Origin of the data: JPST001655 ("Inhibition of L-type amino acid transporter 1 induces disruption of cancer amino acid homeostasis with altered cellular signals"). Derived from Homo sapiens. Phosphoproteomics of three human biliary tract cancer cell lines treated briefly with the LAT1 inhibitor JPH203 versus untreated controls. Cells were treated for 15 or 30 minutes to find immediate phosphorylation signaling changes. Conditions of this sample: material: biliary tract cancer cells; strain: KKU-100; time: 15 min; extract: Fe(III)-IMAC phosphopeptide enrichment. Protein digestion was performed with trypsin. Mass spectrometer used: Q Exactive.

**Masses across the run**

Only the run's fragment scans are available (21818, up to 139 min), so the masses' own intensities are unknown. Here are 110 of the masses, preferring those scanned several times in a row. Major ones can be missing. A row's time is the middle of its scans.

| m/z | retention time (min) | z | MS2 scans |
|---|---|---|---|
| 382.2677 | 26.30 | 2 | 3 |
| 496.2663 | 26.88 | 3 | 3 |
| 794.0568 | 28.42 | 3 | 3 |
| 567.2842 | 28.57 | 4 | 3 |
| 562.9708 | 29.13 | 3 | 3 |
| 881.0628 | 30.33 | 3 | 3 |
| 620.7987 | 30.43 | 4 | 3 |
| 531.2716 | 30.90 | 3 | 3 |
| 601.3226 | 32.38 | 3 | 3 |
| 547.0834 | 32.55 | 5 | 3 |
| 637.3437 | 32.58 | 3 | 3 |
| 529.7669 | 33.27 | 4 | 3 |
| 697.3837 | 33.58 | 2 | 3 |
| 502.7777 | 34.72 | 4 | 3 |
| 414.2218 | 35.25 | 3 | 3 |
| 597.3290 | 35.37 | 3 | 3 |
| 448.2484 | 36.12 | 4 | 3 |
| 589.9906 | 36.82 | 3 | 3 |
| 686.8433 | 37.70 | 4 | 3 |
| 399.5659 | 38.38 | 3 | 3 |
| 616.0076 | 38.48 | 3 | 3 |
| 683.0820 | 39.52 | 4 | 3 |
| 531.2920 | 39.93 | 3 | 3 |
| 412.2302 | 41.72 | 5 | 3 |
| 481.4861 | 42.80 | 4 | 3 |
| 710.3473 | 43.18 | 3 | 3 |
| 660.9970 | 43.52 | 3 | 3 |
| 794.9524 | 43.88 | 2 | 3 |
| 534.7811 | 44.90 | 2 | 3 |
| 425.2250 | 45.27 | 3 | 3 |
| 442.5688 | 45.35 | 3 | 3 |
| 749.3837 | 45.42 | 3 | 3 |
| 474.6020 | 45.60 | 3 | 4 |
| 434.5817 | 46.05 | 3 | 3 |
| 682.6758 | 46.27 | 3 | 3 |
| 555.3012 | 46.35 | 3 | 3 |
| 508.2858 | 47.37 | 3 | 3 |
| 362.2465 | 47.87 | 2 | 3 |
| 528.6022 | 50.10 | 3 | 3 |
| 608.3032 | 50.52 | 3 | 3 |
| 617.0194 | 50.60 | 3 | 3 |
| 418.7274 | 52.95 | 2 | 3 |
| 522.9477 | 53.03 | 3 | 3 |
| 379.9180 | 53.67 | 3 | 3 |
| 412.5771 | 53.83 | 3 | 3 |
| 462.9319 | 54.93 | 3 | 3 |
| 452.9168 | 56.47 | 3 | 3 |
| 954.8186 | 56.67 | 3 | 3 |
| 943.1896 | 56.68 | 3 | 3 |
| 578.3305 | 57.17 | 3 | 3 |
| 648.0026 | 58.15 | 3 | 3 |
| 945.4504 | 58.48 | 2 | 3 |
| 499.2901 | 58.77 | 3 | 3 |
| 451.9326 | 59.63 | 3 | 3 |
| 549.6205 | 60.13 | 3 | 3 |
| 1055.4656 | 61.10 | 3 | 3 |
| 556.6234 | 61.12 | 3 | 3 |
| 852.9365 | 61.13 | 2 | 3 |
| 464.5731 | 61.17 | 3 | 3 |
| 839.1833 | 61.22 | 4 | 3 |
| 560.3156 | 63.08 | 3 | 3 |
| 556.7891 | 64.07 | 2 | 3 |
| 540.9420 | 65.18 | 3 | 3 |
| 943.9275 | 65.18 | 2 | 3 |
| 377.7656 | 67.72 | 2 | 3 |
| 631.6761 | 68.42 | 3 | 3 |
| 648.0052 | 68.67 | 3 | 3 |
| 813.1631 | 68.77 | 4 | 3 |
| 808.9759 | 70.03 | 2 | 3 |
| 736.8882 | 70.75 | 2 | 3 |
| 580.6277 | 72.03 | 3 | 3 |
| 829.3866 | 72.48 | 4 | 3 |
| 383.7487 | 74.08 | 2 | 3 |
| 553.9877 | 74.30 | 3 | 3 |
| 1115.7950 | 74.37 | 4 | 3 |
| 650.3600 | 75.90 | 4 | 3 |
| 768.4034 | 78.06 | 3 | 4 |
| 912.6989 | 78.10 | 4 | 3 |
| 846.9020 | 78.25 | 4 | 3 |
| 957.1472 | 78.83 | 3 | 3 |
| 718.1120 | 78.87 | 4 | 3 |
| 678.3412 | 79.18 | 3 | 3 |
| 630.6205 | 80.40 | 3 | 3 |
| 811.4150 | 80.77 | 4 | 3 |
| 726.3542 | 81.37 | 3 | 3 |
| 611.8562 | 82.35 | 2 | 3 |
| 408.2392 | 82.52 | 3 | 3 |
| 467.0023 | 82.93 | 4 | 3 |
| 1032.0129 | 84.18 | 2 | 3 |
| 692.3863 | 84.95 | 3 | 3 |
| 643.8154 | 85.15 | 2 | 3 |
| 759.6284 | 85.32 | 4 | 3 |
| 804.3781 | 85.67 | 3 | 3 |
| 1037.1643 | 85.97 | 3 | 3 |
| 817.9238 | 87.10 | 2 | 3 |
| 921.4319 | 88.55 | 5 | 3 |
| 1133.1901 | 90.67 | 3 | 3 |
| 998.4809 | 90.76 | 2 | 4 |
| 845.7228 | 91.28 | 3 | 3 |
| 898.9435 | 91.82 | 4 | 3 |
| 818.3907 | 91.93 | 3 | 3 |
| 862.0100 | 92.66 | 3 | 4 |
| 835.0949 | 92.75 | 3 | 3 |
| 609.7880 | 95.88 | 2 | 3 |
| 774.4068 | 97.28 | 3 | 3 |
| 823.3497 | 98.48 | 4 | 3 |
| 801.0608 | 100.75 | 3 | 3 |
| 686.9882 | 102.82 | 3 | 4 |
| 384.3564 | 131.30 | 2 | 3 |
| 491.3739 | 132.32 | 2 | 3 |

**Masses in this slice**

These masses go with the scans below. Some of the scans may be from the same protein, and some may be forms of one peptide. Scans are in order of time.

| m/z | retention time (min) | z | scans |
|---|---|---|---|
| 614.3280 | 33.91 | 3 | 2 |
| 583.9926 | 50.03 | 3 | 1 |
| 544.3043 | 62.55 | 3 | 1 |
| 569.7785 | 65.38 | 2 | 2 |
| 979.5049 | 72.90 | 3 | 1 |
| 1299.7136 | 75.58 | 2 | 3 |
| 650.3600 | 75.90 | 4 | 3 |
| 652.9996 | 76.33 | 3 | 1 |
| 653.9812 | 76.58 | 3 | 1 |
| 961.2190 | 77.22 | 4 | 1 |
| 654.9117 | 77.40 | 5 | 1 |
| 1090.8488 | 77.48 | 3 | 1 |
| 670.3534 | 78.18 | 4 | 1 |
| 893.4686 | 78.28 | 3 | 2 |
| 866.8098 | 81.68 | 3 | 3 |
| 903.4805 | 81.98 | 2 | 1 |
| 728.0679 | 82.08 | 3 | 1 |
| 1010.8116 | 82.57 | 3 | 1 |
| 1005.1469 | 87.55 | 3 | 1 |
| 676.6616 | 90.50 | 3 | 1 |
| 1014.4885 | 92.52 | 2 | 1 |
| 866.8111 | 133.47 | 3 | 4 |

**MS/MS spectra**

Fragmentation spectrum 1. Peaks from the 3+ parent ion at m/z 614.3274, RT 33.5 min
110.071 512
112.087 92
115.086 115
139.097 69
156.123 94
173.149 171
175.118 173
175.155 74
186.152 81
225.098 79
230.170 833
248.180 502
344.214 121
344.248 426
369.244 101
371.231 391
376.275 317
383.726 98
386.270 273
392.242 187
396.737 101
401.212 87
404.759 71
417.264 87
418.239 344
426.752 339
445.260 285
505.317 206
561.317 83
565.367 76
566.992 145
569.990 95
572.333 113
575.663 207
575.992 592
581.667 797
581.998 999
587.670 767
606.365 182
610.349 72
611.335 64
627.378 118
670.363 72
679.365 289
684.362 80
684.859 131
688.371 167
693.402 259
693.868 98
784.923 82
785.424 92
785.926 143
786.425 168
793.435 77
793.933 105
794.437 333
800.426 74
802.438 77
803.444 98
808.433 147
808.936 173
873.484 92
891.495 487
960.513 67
Fragment ions:
* 376.275 = y1+ +K(tmt)
* 505.317 = y2+ +E
* 606.365 = y3+ +T
* 693.402 = y4+ +S
* 794.437 = y5+ +T
* 891.495 = y6+ +P
* 386.270 = b1+ +(tmt)-R
* 627.378 = b4+ +PSG
* 392.242 = b5++ +R
* 873.484 = y6-H2O+
* 960.513 = y7-H3PO4+
* 679.365 = y11-H3PO4++
* 610.349 = b4-NH3+
* 383.726 = b5-NH3++
* 426.752 = b6-H3PO4++
* 684.362 = b11-H3PO4++
* 581.667 = prec-H3PO4+++
* 112.087 = immonium R-NH3
* 230.170 = tag ion
* 581.998 = prec-H3PO4+++ isotope
* 684.859 = b11-H3PO4++ isotope
Call: (tmt)-RPSGRS(ph)PTSTEK(tmt) (almost certain)
From: Pleckstrin homology domain-containing family G member 3 (PLEKHG3, A1L390)

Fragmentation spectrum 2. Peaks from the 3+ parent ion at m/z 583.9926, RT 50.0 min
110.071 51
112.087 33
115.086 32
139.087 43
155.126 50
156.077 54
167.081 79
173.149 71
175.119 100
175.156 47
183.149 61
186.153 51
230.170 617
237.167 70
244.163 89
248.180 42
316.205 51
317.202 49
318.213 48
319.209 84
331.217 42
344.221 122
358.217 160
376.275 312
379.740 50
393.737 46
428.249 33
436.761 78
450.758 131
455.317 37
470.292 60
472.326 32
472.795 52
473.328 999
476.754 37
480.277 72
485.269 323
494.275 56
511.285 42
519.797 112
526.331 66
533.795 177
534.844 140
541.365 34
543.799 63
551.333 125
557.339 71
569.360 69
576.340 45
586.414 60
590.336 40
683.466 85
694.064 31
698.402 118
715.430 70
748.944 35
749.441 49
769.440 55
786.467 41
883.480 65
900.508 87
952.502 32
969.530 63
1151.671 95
Fragment ions:
* 376.275 = y1+ +K(tmt)
* 473.328 = y2+ +P
* 237.167 = y2++
* 586.414 = y3+ +L
* 683.466 = y4+ +P
* 331.217 = b1+ +(tmt)-T
* 244.163 = b2++ +R
* 715.430 = b4+ +VE
* 358.217 = b4++
* 786.467 = b5+ +A
* 393.737 = b5++
* 900.508 = b6+ +N
* 450.758 = b6++
* 455.317 = y2-H2O+
* 470.292 = b2-NH3+
* 569.360 = b3-NH3+
* 698.402 = b4-NH3+
* 769.440 = b5-NH3+
* 883.480 = b6-NH3+
* 969.530 = b7-H3PO4+
* 485.269 = b7-H3PO4++
* 533.795 = b8-H3PO4++
* 590.336 = b9-H3PO4++
* 551.333 = prec-H3PO4+++
* 112.087 = immonium R-NH3
* 230.170 = tag ion
Call: (tmt)-TRVEANS(ph)PLPK(tmt) (almost certain)
From: Syncoilin (SYNC, Q9H7C4)

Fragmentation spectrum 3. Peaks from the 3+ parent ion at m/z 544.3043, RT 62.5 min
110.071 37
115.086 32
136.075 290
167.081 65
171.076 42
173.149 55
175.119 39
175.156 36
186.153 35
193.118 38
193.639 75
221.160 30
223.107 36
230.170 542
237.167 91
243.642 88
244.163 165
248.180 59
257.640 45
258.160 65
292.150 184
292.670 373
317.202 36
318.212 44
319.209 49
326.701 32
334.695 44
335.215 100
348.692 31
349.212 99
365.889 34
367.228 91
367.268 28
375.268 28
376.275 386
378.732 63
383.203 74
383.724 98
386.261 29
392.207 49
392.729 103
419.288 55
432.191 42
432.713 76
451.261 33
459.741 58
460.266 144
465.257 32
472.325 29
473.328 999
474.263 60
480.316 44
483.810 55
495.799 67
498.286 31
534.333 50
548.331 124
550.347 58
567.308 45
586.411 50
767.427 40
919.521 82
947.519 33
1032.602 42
Fragment ions:
* 376.275 = y1+ +K(tmt)
* 473.328 = y2+ +P
* 237.167 = y2++
* 586.411 = y3+ +I
* 317.202 = y6+++ +LSY
* 193.639 = b1++ +(tmt)-R
* 258.160 = b2++ +E
* 498.286 = b2-NH3+
* 292.670 = b3-H3PO4++
* 349.212 = b4-H3PO4++
* 392.729 = b5-H3PO4++
* 432.713 = b5-H2O++
* 947.519 = b6-H3PO4+
* 474.263 = b6-H3PO4++
* 136.075 = immonium Y
* 230.170 = tag ion
Call: (tmt)-RES(ph)LSYIPK(tmt) (almost certain)
From: Pleckstrin homology domain-containing family G member 3 (PLEKHG3, A1L390)

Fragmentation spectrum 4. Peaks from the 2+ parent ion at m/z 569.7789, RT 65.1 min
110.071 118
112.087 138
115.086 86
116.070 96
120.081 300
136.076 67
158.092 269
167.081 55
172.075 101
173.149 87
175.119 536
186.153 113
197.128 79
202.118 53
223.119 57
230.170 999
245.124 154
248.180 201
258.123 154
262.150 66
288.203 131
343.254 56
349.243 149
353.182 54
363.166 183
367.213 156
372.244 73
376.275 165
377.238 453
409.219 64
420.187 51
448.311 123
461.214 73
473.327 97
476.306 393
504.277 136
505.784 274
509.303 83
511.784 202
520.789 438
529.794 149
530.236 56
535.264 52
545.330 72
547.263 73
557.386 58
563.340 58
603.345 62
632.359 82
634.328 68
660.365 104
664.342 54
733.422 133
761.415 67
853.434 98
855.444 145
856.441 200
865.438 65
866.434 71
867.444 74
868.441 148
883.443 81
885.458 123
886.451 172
Fragment ions:
* 175.119 = y1+ +R
* 262.150 = y2+ +S
* 409.219 = y3+ +F
* 377.238 = b1+ +(tmt)-F
* 476.306 = b2+ +V
* 563.340 = b3+ +S
* 158.092 = y1-NH3+
* 245.124 = y2-NH3+
* 664.342 = y6-H3PO4+
* 545.330 = b3-H2O+
* 632.359 = b4-H3PO4+
* 349.243 = a1+
* 448.311 = a2+
* 520.789 = prec-H3PO4++
* 112.087 = immonium R-NH3
* 120.081 = immonium F
* 230.170 = tag ion
Call: (tmt)-FVSS(ph)FSR (highly likely) / (tmt)-FVS(ph)SFSR (less likely)
Same sequence; the site is what is uncertain.
From: Pleckstrin homology domain-containing family G member 3 (PLEKHG3, A1L390)

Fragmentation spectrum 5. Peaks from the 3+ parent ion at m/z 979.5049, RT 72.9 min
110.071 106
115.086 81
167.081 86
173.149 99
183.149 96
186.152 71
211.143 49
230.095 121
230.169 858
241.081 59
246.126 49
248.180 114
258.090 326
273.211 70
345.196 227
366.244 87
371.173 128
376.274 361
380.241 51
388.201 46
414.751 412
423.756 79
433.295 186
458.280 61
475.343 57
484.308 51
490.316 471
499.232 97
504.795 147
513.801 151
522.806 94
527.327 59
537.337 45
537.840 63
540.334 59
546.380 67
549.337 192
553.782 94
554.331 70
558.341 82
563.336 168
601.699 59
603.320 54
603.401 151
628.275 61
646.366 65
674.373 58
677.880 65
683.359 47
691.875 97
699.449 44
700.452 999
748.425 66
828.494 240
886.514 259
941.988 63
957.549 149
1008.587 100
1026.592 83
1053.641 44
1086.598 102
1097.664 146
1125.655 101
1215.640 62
Fragment ions:
* 376.274 = y1+ +K(tmt)
* 433.295 = y2+ +G
* 490.316 = y3+ +G
* 603.401 = y4+ +L
* 700.452 = y5+ +P
* 886.514 = y7+ +GE
* 957.549 = y8+ +A
* 1086.598 = y9+ +E
* 1215.640 = y10+ +E
* 345.196 = b1+ +(tmt)-D
* 380.241 = b3++ +GK(tmt)
* 828.494 = b4-H3PO4+
* 414.751 = b4-H3PO4++
* 1026.592 = b6-H3PO4+
* 513.801 = b6-H3PO4++
* 553.782 = b6-H2O++
* 1125.655 = b7-H3PO4+
* 563.336 = b7-H3PO4++
* 603.320 = b7-H2O++
* 691.875 = b9-H3PO4++
* 748.425 = b10-H3PO4++
* 183.149 = int(PL-CO)
* 211.143 = int(PL)
* 230.095 = int(PC(cam)-CO)
* 258.090 = int(PC(cam))
* 371.173 = int(PC(cam)L)
* 499.232 = int(PC(cam)LQ)
* 628.275 = int(PC(cam)LQE)
* 230.169 = tag ion
Call: (tmt)-DGK(tmt)S(ph)PTVPC(cam)LQEEAGEPLGGK(tmt) (highly likely) / (tmt)-DGK(tmt)SPT(ph)VPC(cam)LQEEAGEPLGGK(tmt) (less likely)
Same sequence; the site is what is uncertain.
From: Pleckstrin homology domain-containing family G member 3 (PLEKHG3, A1L390)

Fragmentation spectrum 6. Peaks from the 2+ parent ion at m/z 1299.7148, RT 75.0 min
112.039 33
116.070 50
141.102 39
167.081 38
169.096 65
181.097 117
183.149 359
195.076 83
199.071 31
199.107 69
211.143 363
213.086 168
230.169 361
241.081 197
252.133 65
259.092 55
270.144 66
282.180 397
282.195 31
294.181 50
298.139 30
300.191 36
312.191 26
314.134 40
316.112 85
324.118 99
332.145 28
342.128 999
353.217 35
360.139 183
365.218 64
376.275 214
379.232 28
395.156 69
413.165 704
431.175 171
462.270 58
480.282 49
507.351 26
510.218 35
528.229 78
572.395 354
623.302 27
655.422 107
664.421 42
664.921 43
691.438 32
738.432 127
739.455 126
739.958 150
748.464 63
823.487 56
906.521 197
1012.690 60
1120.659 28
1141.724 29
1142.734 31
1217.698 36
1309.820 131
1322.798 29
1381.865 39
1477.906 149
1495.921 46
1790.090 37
Fragment ions:
* 376.275 = y1+ +K(tmt)
* 572.395 = y3+ +PV
* 259.092 = b2+ +(ac)-SE
* 360.139 = b3+ +T
* 431.175 = b4+ +A
* 528.229 = b5+ +P
* 1012.690 = y5-H3PO4+
* 1141.724 = y6-H3PO4+
* 1309.820 = y8-H3PO4+
* 1477.906 = y10-H3PO4+
* 739.455 = y10-H3PO4++
* 241.081 = b2-H2O+
* 342.128 = b3-H2O+
* 413.165 = b4-H2O+
* 510.218 = b5-H2O+
* 623.302 = b6-H2O+
* 332.145 = a3+
* 141.102 = int(AP-CO)
* 169.096 = int(AP)
* 181.097 = int(PT-H2O)
* 183.149 = int(PL-CO)
* 199.107 = int(PT)
* 211.143 = int(PL)
* 252.133 = int(TAP-H2O)
* 270.144 = int(TAP)
* 282.180 = int(APL)
* 294.181 = int(PTI-H2O)
* 298.139 = int(PAE)
* 312.191 = int(PTI)
* 353.217 = int(APLA)
* 379.232 = int(PLAP)
* 480.282 = int(PLAPT)
* 823.487 = int(PAPAEK(tmt))
* 230.169 = tag ion
* 739.958 = y10-H3PO4++ isotope
* 1142.734 = y6-H3PO4+ isotope
Call: (ac)-SETAPLAPTIPAPAEK(tmt)T(ph)PVK(tmt) (almost certain)
From: Histone H1.3 (H1-3, P16402)

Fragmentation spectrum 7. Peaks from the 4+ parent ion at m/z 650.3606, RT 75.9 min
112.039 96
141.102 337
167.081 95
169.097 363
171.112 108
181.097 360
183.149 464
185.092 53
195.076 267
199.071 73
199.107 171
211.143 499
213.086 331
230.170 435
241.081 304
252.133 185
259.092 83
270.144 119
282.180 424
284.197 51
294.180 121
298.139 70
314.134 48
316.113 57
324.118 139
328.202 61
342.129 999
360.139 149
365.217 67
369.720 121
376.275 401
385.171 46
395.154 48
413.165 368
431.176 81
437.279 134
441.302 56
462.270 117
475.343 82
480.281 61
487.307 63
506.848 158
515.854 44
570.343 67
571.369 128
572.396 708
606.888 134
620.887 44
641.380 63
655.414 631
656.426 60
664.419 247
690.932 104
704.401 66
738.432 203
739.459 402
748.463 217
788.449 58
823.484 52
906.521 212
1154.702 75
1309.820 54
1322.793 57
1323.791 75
Same neutral mass as scan 6, in a different charge state. The peaks in common include scan 6's b2+, b3+, b4+, y1+ and y3+.
Fragment ions:
* 376.275 = y1+ +K(tmt)
* 475.343 = y2+ +V
* 572.396 = y3+ +P
* 704.401 = y8++
* 788.449 = y10++ +PA
* 259.092 = b2+ +(ac)-SE
* 360.139 = b3+ +T
* 431.176 = b4+ +A
* 506.848 = y5-H3PO4++
* 571.369 = y6-H3PO4++
* 606.888 = y7-H3PO4++
* 1309.820 = y8-H3PO4+
* 655.414 = y8-H3PO4++
* 690.932 = y9-H3PO4++
* 739.459 = y10-H3PO4++
* 241.081 = b2-H2O+
* 342.129 = b3-H2O+
* 413.165 = b4-H2O+
* 141.102 = int(AP-CO)
* 169.097 = int(AP)
* 171.112 = int(PT-CO)
* 181.097 = int(PT-H2O)
* 183.149 = int(PL-CO)
* 199.107 = int(PT)
* 211.143 = int(PL)
* 252.133 = int(TAP-H2O)
* 270.144 = int(TAP)
* 282.180 = int(APL)
* 298.139 = int(PAE)
* 480.281 = int(PLAPT)
* 487.307 = int(EK(tmt))
* 823.484 = int(PAPAEK(tmt))
* 230.170 = tag ion
Call: (ac)-SETAPLAPTIPAPAEK(tmt)T(ph)PVK(tmt) (almost certain)
From: Histone H1.3 (H1-3, P16402)

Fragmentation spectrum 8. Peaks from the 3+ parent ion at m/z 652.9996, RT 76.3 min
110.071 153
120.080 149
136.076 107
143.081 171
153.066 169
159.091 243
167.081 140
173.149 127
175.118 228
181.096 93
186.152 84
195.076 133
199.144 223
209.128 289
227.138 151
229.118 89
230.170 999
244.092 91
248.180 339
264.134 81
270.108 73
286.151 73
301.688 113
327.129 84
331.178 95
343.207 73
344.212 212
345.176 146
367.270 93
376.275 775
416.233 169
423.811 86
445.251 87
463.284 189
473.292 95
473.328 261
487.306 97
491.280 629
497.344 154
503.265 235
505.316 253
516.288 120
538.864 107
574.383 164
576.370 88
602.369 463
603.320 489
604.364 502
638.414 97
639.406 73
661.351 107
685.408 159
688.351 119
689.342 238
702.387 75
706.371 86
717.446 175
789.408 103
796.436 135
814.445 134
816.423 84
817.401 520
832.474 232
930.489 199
Fragment ions:
* 175.118 = y1+ +R
* 445.251 = y4+ +AAQ
* 516.288 = y5+ +A
* 603.320 = y6+ +S
* 702.387 = y7+ +V
* 816.423 = y8+ +N
* 344.212 = b1+ +(tmt)-N
* 491.280 = b2+ +F
* 604.364 = b3+ +I
* 717.446 = b4+ +L
* 832.474 = b5+ +D
* 286.151 = y2-NH3+
* 463.284 = a2+
* 576.370 = a3+
* 120.080 = immonium F
* 230.170 = tag ion
Call: (tmt)-NFILDQT(ph)NVSAAAQR (highly likely)
From: Heterogeneous nuclear ribonucleoprotein U (HNRNPU, Q00839)

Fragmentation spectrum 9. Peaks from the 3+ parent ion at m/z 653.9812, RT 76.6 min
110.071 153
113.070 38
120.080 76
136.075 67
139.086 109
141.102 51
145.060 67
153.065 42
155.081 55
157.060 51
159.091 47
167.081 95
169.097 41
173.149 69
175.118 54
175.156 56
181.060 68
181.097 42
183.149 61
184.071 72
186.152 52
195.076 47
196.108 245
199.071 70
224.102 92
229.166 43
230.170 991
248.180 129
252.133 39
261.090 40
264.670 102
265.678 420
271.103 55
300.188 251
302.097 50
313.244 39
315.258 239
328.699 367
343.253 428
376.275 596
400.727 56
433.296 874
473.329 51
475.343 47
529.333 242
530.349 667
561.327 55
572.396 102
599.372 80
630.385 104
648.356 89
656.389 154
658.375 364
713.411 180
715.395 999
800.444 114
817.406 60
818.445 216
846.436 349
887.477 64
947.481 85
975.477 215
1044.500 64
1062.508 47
Fragment ions:
* 376.275 = y1+ +K(tmt)
* 433.296 = y2+ +G
* 530.349 = y3+ +P
* 265.678 = y3++
* 343.253 = b1+ +(tmt)-I
* 529.333 = b2+ +W
* 658.375 = b3+ +E
* 715.395 = b4+ +G
* 846.436 = b5+ +M
* 975.477 = b6+ +E
* 1062.508 = b7+ +S
* 599.372 = y4-H3PO4+
* 300.188 = y4-H3PO4++
* 656.389 = y5-H3PO4+
* 328.699 = y5-H3PO4++
* 713.411 = y6-H3PO4+
* 800.444 = y7-H3PO4+
* 400.727 = y7-H3PO4++
* 887.477 = y8-H3PO4+
* 1044.500 = b7-H2O+
* 315.258 = a1+
* 630.385 = a3+
* 818.445 = a5+
* 947.481 = a6+
* 145.060 = int(SG)
* 155.081 = int(PG)
* 261.090 = int(ME)
* 159.091 = immonium W
* 230.170 = tag ion
Call: (tmt)-IWEGMESSGGS(ph)PGK(tmt) (almost certain)
From: Pleckstrin homology domain-containing family G member 3 (PLEKHG3, A1L390)

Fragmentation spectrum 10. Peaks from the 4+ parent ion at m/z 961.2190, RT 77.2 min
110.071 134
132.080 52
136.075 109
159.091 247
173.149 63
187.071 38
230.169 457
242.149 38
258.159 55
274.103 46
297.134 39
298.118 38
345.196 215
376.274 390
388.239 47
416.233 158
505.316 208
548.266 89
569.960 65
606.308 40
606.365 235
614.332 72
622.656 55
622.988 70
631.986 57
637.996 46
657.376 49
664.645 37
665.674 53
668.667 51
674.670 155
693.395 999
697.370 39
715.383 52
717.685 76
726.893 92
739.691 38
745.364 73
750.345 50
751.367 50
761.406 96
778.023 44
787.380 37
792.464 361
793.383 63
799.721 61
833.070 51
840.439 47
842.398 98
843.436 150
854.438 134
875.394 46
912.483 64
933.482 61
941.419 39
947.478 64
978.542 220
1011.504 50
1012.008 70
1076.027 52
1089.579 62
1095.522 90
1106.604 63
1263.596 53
Fragment ions:
* 376.274 = y1+ +K(tmt)
* 505.316 = y2+ +E
* 606.365 = y3+ +T
* 693.395 = y4+ +S
* 792.464 = y5+ +V
* 978.542 = y6+ +W
* 1106.604 = y7+ +Q
* 345.196 = b1+ +(tmt)-D
* 416.233 = b2+ +A
* 614.332 = b4+ +PT
* 715.383 = b5+ +T
* 843.436 = b6+ +Q
* 1095.522 = b8+ +HD
* 548.266 = b8++
* 726.893 = b9++ +K(tmt)
* 664.645 = b13+++
* 750.345 = b15+++ +QE
* 1089.579 = y7-NH3+
* 697.370 = b5-H2O+
* 761.406 = b10-H3PO4++
* 854.438 = b12-H3PO4++
* 947.478 = b13-H3PO4++
* 1011.504 = b14-H3PO4++
* 1076.027 = b15-H3PO4++
* 388.239 = a2+
* 187.071 = int(GE)
* 242.149 = int(IQ)
* 274.103 = int(SGE)
* 110.071 = immonium H
* 159.091 = immonium W
* 230.169 = tag ion
* 1012.008 = b14-H3PO4++ isotope
Call: (tmt)-DAPTTQHDK(tmt)S(ph)GEWQETSGEIQWVSTEK(tmt) (almost certain)
From: Wings apart-like protein homolog (WAPL, Q7Z5K2)

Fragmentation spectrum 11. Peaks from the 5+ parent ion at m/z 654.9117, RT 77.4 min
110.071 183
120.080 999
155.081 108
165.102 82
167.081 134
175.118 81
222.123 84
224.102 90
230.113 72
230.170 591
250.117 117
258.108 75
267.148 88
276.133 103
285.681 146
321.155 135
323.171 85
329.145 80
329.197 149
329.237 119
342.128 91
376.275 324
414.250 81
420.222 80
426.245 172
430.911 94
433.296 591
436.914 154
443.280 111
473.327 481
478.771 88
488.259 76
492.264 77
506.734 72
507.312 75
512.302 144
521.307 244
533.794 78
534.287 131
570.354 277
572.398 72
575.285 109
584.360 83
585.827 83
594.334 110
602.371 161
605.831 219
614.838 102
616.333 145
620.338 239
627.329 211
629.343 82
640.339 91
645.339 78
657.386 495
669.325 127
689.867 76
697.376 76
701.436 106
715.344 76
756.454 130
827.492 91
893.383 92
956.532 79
Fragment ions:
* 376.275 = y1+ +K(tmt)
* 433.296 = y2+ +G
* 570.354 = y3+ +H
* 285.681 = y3++
* 657.386 = y4+ +S
* 329.197 = y4++
* 756.454 = y5+ +V
* 827.492 = y6+ +A
* 414.250 = y6++
* 956.532 = y7+ +E
* 478.771 = y7++
* 616.333 = y9++ +FQ
* 689.867 = y10++ +F
* 329.237 = b1+ +(tmt)-V
* 443.280 = b2+ +N
* 645.339 = b4+ +SN(deam)
* 533.794 = y8-H2O++
* 534.287 = y8-NH3++
* 512.302 = b3-H2O+
* 627.329 = b4-H2O+
* 521.307 = b6-H2O++
* 585.827 = b7-H2O++
* 629.343 = b8-H3PO4++
* 669.325 = b8-H2O++
* 155.081 = int(PG)
* 230.113 = int(QE-CO)
* 258.108 = int(QE)
* 276.133 = int(FQ)
* 329.145 = int(QEA)
* 110.071 = immonium H
* 120.080 = immonium F
* 230.170 = tag ion
Call: (tmt)-VNSN(deam)GK(tmt)ES(ph)PGS(ph)SEFFQEAVSHGK(tmt) (highly likely)
From: Mesoderm induction early response protein 1 (MIER1, Q8N108)

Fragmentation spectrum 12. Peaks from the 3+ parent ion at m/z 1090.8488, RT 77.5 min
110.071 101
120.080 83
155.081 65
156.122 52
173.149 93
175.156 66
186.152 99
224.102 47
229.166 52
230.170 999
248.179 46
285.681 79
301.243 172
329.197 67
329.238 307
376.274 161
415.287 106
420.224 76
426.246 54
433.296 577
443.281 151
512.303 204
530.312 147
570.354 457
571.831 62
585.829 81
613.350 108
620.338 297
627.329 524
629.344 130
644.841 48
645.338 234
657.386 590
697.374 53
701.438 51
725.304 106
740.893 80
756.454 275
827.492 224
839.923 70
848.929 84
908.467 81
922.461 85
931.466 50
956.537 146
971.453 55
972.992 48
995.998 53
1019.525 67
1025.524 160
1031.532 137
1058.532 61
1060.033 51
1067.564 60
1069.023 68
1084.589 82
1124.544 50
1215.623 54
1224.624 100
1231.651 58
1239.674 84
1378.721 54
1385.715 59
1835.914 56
The same neutral mass as scan 11, at another charge and at about the same time. A modification may sit on another residue here, which would move the fragments between the two sites. Recurring here: scan 11's y2+, y3+, y3++, y4+, y4++, y5+, y6+ and y7+.
Fragment ions:
* 376.274 = y1+ +K(tmt)
* 433.296 = y2+ +G
* 570.354 = y3+ +H
* 285.681 = y3++
* 657.386 = y4+ +S
* 329.197 = y4++
* 756.454 = y5+ +V
* 827.492 = y6+ +A
* 956.537 = y7+ +E
* 1084.589 = y8+ +Q
* 1231.651 = y9+ +F
* 1378.721 = y10+ +F
* 1835.914 = y15+
* 329.238 = b1+ +(tmt)-V
* 443.281 = b2+ +N
* 725.304 = b4+ +S(ph)N(deam)
* 1067.564 = y8-NH3+
* 1224.624 = y19-H3PO4++
* 512.303 = b3-H3PO4+
* 627.329 = b4-H3PO4+
* 585.829 = b7-H3PO4++
* 971.453 = b14-H3PO4++
* 301.243 = a1+
* 415.287 = a2+
* 155.081 = int(PG)
* 530.312 = int(N(deam)GK(tmt))
* 110.071 = immonium H
* 120.080 = immonium F
* 230.170 = tag ion
Call: (tmt)-VNS(ph)N(deam)GK(tmt)ES(ph)PGSSEFFQEAVSHGK(tmt) (highly likely)
From: Mesoderm induction early response protein 1 (MIER1, Q8N108)

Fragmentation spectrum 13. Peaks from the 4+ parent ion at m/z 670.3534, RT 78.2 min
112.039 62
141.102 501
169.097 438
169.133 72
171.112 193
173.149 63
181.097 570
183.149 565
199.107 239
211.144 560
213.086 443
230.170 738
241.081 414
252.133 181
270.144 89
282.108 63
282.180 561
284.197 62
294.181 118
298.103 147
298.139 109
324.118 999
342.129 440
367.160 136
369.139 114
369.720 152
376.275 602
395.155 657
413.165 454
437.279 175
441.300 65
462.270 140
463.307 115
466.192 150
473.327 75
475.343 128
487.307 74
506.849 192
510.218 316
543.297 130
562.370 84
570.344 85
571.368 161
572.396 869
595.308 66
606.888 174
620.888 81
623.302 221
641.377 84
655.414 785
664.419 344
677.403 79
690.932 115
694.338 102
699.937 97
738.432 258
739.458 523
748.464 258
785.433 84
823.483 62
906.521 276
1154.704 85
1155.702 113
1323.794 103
Compared with scan 7, this peptide measures about 79.97 Da heavier. Recurring here: scan 7's y1+, y2+ and y3+.
Fragment ions:
* 376.275 = y1+ +K(tmt)
* 475.343 = y2+ +V
* 572.396 = y3+ +P
* 506.849 = y5-H3PO4++
* 571.368 = y6-H3PO4++
* 606.888 = y7-H3PO4++
* 655.414 = y8-H3PO4++
* 690.932 = y9-H3PO4++
* 739.458 = y10-H3PO4++
* 241.081 = b2-H3PO4+
* 342.129 = b3-H3PO4+
* 413.165 = b4-H3PO4+
* 510.218 = b5-H3PO4+
* 623.302 = b6-H3PO4+
* 694.338 = b7-H3PO4+
* 252.133 = int(TAP-H2O)
* 270.144 = int(TAP)
* 282.180 = int(APL)
* 298.139 = int(PAE)
* 823.483 = int(PAPAEK(tmt))
* 230.170 = tag ion
Call: (ac)-S(ph)ETAPLAPTIPAPAEK(tmt)T(ph)PVK(tmt) (more likely than not) / (ac)-SET(ph)APLAPTIPAPAEK(tmt)T(ph)PVK(tmt) (less likely)
Same sequence; the site is what is uncertain.
From: Histone H1.3 (H1-3, P16402)

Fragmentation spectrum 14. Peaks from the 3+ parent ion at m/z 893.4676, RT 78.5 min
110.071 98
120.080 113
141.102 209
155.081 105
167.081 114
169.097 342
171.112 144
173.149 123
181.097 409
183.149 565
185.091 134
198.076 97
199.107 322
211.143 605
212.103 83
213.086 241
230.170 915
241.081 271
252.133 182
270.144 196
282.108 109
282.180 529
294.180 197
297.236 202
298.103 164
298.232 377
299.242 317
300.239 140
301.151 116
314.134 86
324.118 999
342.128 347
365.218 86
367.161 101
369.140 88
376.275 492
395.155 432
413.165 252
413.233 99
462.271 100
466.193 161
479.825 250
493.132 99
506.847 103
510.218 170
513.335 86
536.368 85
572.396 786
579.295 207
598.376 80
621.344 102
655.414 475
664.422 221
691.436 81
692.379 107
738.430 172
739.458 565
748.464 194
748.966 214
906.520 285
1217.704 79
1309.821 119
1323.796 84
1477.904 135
Fragment ions:
* 376.275 = y1+ +K(tmt)
* 572.396 = y3+ +PV
* 506.847 = y5-H3PO4++
* 1309.821 = y8-H3PO4+
* 655.414 = y8-H3PO4++
* 1477.904 = y10-H3PO4+
* 739.458 = y10-H3PO4++
* 241.081 = b2-H3PO4+
* 342.128 = b3-H3PO4+
* 413.165 = b4-H3PO4+
* 493.132 = b4-H2O+
* 510.218 = b5-H3PO4+
* 252.133 = int(TAP-H2O)
* 270.144 = int(TAP)
* 282.180 = int(APL)
* 230.170 = tag ion
Call: (ac)-S(ph)ETAPLAPTIPAPAEK(tmt)T(ph)PVK(tmt) (more likely than not) / (ac)-SET(ph)APLAPTIPAPAEK(tmt)T(ph)PVK(tmt) (less likely)
Same sequence; the site is what is uncertain.
From: Histone H1.3 (H1-3, P16402)

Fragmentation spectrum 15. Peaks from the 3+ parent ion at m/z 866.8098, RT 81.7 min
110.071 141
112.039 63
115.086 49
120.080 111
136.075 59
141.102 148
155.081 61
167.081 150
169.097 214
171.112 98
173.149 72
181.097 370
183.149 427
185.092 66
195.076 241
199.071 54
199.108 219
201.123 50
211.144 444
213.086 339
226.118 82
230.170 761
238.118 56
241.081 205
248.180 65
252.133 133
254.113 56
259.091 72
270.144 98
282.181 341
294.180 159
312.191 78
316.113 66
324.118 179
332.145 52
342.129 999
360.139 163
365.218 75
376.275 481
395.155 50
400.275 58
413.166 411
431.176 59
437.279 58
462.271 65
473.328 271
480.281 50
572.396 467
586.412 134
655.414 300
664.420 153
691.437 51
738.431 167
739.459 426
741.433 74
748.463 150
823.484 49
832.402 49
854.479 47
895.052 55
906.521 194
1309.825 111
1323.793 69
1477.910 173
The same neutral mass as scan 7, in a different charge state, but 6 min later. Shared peaks include scan 7's b2+, b3+, b4+, y1+ and y3+.
Fragment ions:
* 376.275 = y1+ +K(tmt)
* 572.396 = y3+ +PV
* 259.091 = b2+ +(ac)-SE
* 360.139 = b3+ +T
* 431.176 = b4+ +A
* 1309.825 = y8-H3PO4+
* 655.414 = y8-H3PO4++
* 1477.910 = y10-H3PO4+
* 739.459 = y10-H3PO4++
* 895.052 = y13-H3PO4++
* 241.081 = b2-H2O+
* 342.129 = b3-H2O+
* 413.166 = b4-H2O+
* 332.145 = a3+
* 252.133 = int(TAP-H2O)
* 270.144 = int(TAP)
* 282.181 = int(APL)
* 294.180 = int(PTI-H2O)
* 312.191 = int(PTI)
* 480.281 = int(PLAPT)
* 823.484 = int(PAPAEK(tmt))
* 230.170 = tag ion
Call: (ac)-SETAPLAPTIPAPAEK(tmt)T(ph)PVK(tmt) (highly likely)
From: Histone H1.3 (H1-3, P16402)

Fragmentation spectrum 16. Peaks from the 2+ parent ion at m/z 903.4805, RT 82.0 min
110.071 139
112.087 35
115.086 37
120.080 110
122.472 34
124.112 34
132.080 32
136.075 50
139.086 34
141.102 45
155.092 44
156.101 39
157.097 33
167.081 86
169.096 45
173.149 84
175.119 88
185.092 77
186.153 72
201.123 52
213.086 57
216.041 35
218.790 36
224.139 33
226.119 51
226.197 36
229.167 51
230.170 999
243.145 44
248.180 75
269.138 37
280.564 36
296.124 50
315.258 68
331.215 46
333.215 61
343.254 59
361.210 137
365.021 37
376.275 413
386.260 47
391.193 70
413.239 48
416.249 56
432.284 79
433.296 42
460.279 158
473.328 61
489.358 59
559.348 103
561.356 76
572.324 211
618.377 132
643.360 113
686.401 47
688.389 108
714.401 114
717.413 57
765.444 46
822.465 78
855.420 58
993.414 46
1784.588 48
Fragment ions:
* 376.275 = y1+ +K(tmt)
* 489.358 = y2+ +I
* 361.210 = b1+ +(tmt)-M
* 460.279 = b2+ +V
* 559.348 = b3+ +V
* 688.389 = b4+ +E
* 333.215 = a1+
* 432.284 = a2+
* 136.075 = immonium Y
* 230.170 = tag ion
Call: (tmt)-MVVES(ph)AYEVIK(tmt) (more likely than not) / (tmt)-MVVESAY(ph)EVIK(tmt) (less likely)
Same sequence; the site is what is uncertain.
From: L-lactate dehydrogenase B chain (LDHB, P07195)

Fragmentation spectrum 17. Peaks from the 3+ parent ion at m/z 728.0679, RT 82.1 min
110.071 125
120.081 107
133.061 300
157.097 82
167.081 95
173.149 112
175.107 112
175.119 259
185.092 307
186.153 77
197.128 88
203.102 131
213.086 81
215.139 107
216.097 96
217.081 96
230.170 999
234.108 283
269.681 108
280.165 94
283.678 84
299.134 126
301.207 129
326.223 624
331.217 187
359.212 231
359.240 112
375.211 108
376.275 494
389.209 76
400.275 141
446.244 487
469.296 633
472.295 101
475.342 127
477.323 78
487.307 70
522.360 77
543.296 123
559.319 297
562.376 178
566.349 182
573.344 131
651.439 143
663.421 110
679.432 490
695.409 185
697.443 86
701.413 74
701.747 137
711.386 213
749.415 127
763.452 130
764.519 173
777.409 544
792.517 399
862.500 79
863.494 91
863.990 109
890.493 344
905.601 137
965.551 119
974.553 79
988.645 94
Fragment ions:
* 175.119 = y1+ +R
* 359.240 = y3+ +IA
* 559.319 = y5+ +AE
* 280.165 = y5++
* 359.212 = b1+ +(tmt)-E
* 472.295 = b2+ +L
* 573.344 = b3+ +T
* 763.452 = b10-H3PO4++
* 863.494 = b12-H3PO4++
* 331.217 = a1+
* 695.409 = prec-H3PO4+++
* 230.170 = tag ion
* 863.990 = b12-H3PO4++ isotope
Call: (tmt)-ELTIGS(ph)K(tmt)LQDAEIAR (more likely than not) / (tmt)-ELT(ph)IGSK(tmt)LQDAEIAR (less likely)
Same sequence; the site is what is uncertain.
From: Protein S100-A6 (S100A6, P06703)

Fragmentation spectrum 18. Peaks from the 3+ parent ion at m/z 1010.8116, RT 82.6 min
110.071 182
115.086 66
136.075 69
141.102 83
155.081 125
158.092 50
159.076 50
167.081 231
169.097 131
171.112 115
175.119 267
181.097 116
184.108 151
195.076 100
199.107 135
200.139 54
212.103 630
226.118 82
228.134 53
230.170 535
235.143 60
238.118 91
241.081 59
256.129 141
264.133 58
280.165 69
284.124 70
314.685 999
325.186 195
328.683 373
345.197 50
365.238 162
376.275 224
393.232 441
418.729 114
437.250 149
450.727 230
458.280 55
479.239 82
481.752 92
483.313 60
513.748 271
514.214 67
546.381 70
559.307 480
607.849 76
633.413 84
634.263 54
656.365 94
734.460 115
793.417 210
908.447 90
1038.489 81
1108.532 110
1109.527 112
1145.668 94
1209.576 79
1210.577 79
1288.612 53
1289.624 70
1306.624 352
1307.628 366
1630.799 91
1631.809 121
Fragment ions:
* 175.119 = y1+ +R
* 437.250 = y3+ +YV
* 793.417 = y6+ +NLE
* 908.447 = y7+ +D
* 1108.532 = y9+ +AE
* 1209.576 = y10+ +T
* 1306.624 = y11+ +P
* 1630.799 = y14+ +PNL
* 393.232 = b1+ +(tmt)-Y
* 158.092 = y1-NH3+
* 1288.612 = y11-H2O+
* 559.307 = b3-H3PO4+
* 656.365 = b4-H3PO4+
* 365.238 = a1+
* 238.118 = int(SAP-H2O)
* 256.129 = int(SAP)
* 325.186 = int(PNL)
* 514.214 = int(PTAED)
* 136.075 = immonium Y
* 230.170 = tag ion
* 1109.527 = y9+ isotope
* 1210.577 = y10+ isotope
* 1289.624 = y11-H2O+ isotope
* 1307.628 = y11+ isotope
* 1631.809 = y14+ isotope
Call: (tmt)-YPS(ph)PPM(ox)GSVSAPNLPTAEDNLEYVR via the M+1 peak (highly likely)
From: Crk-like protein (CRKL, P46109)

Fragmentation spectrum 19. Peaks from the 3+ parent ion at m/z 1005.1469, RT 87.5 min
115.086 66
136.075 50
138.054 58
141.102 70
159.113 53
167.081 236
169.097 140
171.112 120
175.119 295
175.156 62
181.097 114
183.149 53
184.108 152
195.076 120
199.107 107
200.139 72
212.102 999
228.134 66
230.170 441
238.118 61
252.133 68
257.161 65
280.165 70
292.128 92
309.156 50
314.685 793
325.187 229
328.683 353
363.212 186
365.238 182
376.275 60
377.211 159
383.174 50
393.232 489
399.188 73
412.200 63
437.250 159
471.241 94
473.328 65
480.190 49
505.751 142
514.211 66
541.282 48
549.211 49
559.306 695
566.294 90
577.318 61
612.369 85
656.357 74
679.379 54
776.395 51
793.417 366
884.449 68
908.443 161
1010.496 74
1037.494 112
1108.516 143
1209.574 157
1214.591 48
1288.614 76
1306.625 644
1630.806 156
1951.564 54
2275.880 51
Fragment ions:
* 175.119 = y1+ +R
* 437.250 = y3+ +YV
* 566.294 = y4+ +E
* 679.379 = y5+ +L
* 793.417 = y6+ +N
* 908.443 = y7+ +D
* 1037.494 = y8+ +E
* 1108.516 = y9+ +A
* 1209.574 = y10+ +T
* 1306.625 = y11+ +P
* 1630.806 = y14+ +PNL
* 393.232 = b1+ +(tmt)-Y
* 257.161 = y2-NH3+
* 776.395 = y6-NH3+
* 1288.614 = y11-H2O+
* 559.306 = b3-H3PO4+
* 656.357 = b4-H3PO4+
* 884.449 = b6-H3PO4+
* 1214.591 = b10-H3PO4+
* 365.238 = a1+
* 141.102 = int(AP-CO)
* 169.097 = int(AP)
* 171.112 = int(PT-CO)
* 181.097 = int(PT-H2O)
* 184.108 = int(PN-CO)
* 199.107 = int(PT)
* 200.139 = int(NL-CO)
* 212.102 = int(PN)
* 228.134 = int(NL)
* 325.187 = int(PNL)
* 383.174 = int(PPMG)
* 399.188 = int(PTAE)
* 514.211 = int(PTAED)
* 136.075 = immonium Y
* 230.170 = tag ion
Call: (tmt)-YPS(ph)PPMGSVSAPNLPTAEDNLEYVR (almost certain)
From: Crk-like protein (CRKL, P46109)

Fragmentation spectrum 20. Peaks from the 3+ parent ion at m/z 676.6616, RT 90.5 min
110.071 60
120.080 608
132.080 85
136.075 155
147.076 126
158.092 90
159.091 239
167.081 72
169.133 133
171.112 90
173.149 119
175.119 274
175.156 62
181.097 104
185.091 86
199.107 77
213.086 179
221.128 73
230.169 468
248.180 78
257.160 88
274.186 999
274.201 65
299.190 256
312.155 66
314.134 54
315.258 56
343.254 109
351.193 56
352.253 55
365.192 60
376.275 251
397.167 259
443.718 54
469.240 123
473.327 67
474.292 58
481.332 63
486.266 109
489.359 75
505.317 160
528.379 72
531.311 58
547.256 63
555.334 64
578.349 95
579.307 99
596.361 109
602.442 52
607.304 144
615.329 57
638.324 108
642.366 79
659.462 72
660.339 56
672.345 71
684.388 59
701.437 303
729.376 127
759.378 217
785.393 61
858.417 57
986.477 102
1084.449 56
Fragment ions:
* 175.119 = y1+ +R
* 274.186 = y2+ +V
* 486.266 = y4+ +PD
* 672.345 = y5+ +W
* 759.378 = y6+ +S
* 397.167 = b1+ +(tmt)-S(ph)
* 607.304 = b3+ +PL
* 158.092 = y1-NH3+
* 257.160 = y2-NH3+
* 469.240 = y4-NH3+
* 596.361 = b4-H3PO4+
* 579.307 = a3+
* 167.081 = int(SP-H2O)
* 171.112 = int(PT-CO)
* 181.097 = int(PT-H2O)
* 185.091 = int(SP)
* 199.107 = int(PT)
* 213.086 = int(PD)
* 312.155 = int(PDV)
* 120.080 = immonium F
* 159.091 = immonium W
* 230.169 = tag ion
Call: (tmt)-S(ph)PLSPTETFSWPDVR (almost certain)
From: Pleckstrin homology domain-containing family G member 3 (PLEKHG3, A1L390)

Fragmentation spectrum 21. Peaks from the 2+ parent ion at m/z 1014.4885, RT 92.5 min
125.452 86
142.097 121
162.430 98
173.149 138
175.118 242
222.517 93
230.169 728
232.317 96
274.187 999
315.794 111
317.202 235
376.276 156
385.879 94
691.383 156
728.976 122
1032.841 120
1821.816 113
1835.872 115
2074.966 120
Fragment ions:
* 175.118 = y1+ +R
* 274.187 = y2+ +V
* 317.202 = b1+ +(tmt)-S
* 1835.872 = b14-H2O+
* 230.169 = tag ion
Call: (tmt)-SPLS(ph)PTETFSWPDVR (less likely) / (tmt)-SPLSPTETFS(ph)WPDVR (less likely) / (tmt)-SPLSPTET(ph)FSWPDVR (less likely) / (tmt)-SPLSPT(ph)ETFSWPDVR (less likely)
Same sequence; the site is what is uncertain.
From: Pleckstrin homology domain-containing family G member 3 (PLEKHG3, A1L390), if the peptide is right

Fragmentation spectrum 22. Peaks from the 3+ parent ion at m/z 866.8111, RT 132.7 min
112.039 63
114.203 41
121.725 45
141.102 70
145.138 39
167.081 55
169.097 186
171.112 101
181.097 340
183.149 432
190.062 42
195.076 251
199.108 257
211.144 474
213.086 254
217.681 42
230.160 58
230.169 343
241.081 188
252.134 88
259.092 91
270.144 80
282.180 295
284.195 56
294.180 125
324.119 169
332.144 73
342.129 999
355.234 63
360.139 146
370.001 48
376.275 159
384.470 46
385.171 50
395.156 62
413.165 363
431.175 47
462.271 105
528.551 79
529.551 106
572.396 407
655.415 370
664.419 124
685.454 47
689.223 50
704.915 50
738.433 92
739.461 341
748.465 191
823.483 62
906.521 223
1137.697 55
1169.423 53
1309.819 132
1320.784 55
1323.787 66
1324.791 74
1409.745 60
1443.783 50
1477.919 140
Same neutral mass as scan 7, in a different charge state, but 57 min later. The peaks in common include scan 7's b2+, b3+, b4+, y1+ and y3+.
Fragment ions:
* 376.275 = y1+ +K(tmt)
* 572.396 = y3+ +PV
* 259.092 = b2+ +(ac)-SE
* 360.139 = b3+ +T
* 431.175 = b4+ +A
* 1309.819 = y8-H3PO4+
* 655.415 = y8-H3PO4++
* 1477.919 = y10-H3PO4+
* 739.461 = y10-H3PO4++
* 241.081 = b2-H2O+
* 342.129 = b3-H2O+
* 413.165 = b4-H2O+
* 332.144 = a3+
* 252.134 = int(TAP-H2O)
* 270.144 = int(TAP)
* 282.180 = int(APL)
* 823.483 = int(PAPAEK(tmt))
* 230.169 = tag ion
Call: (ac)-SETAPLAPTIPAPAEK(tmt)T(ph)PVK(tmt) (highly likely)
From: Histone H1.3 (H1-3, P16402)

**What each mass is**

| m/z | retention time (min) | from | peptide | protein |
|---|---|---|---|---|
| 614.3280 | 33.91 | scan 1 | (tmt)-RPSGRS(ph)PTSTEK(tmt) | PLEKHG3 |
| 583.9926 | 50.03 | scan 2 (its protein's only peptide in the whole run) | (tmt)-TRVEANS(ph)PLPK(tmt) | SYNC (rests on one peptide) |
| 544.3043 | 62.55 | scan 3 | (tmt)-RES(ph)LSYIPK(tmt) | PLEKHG3 |
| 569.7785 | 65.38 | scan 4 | (tmt)-FVSS(ph)FSR (site uncertain) | PLEKHG3 |
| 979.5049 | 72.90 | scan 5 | (tmt)-DGK(tmt)S(ph)PTVPC(cam)LQEEAGEPLGGK(tmt) (site uncertain) | PLEKHG3 |
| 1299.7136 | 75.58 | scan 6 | (ac)-SETAPLAPTIPAPAEK(tmt)T(ph)PVK(tmt) | H1-3 |
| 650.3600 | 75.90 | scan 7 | (ac)-SETAPLAPTIPAPAEK(tmt)T(ph)PVK(tmt) | H1-3 |
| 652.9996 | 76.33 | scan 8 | (tmt)-NFILDQT(ph)NVSAAAQR | HNRNPU |
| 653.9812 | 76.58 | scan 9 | (tmt)-IWEGMESSGGS(ph)PGK(tmt) | PLEKHG3 |
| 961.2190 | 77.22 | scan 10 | (tmt)-DAPTTQHDK(tmt)S(ph)GEWQETSGEIQWVSTEK(tmt) | WAPL |
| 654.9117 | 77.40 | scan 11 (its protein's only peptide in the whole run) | (tmt)-VNSN(deam)GK(tmt)ES(ph)PGS(ph)SEFFQEAVSHGK(tmt) | MIER1 (rests on one peptide) |
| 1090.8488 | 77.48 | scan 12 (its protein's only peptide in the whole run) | (tmt)-VNS(ph)N(deam)GK(tmt)ES(ph)PGSSEFFQEAVSHGK(tmt) | MIER1 (rests on one peptide) |
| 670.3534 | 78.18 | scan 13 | (ac)-S(ph)ETAPLAPTIPAPAEK(tmt)T(ph)PVK(tmt) (site uncertain) | H1-3 |
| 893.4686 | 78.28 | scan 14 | (ac)-S(ph)ETAPLAPTIPAPAEK(tmt)T(ph)PVK(tmt) (site uncertain) | H1-3 |
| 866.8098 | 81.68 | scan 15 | (ac)-SETAPLAPTIPAPAEK(tmt)T(ph)PVK(tmt) | H1-3 |
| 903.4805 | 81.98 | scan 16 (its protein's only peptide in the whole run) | (tmt)-MVVES(ph)AYEVIK(tmt) (site uncertain) | LDHB (rests on one peptide) |
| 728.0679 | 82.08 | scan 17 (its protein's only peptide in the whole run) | (tmt)-ELTIGS(ph)K(tmt)LQDAEIAR (site uncertain) | S100A6 (rests on one peptide) |
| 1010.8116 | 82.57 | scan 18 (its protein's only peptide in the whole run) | (tmt)-YPS(ph)PPM(ox)GSVSAPNLPTAEDNLEYVR via the M+1 peak | CRKL (rests on one peptide) |
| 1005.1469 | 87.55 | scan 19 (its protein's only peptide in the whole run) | (tmt)-YPS(ph)PPMGSVSAPNLPTAEDNLEYVR | CRKL (rests on one peptide) |
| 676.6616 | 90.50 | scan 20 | (tmt)-S(ph)PLSPTETFSWPDVR | PLEKHG3 |
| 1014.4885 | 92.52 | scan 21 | (tmt)-SPLS(ph)PTETFSWPDVR (only a guess) | PLEKHG3, if the peptide is right |
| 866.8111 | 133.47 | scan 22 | (ac)-SETAPLAPTIPAPAEK(tmt)T(ph)PVK(tmt) | H1-3 |

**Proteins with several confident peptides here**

- Scans 1, 3, 4, 5, 9 and 20: 6 peptides of Pleckstrin homology domain-containing family G member 3 (PLEKHG3, A1L390). These scans cover residues 483-494, 609-615, 739-747, 817-830, 959-979 and 1037-1051 of its 1219 residues. Scan 21 may belong here too.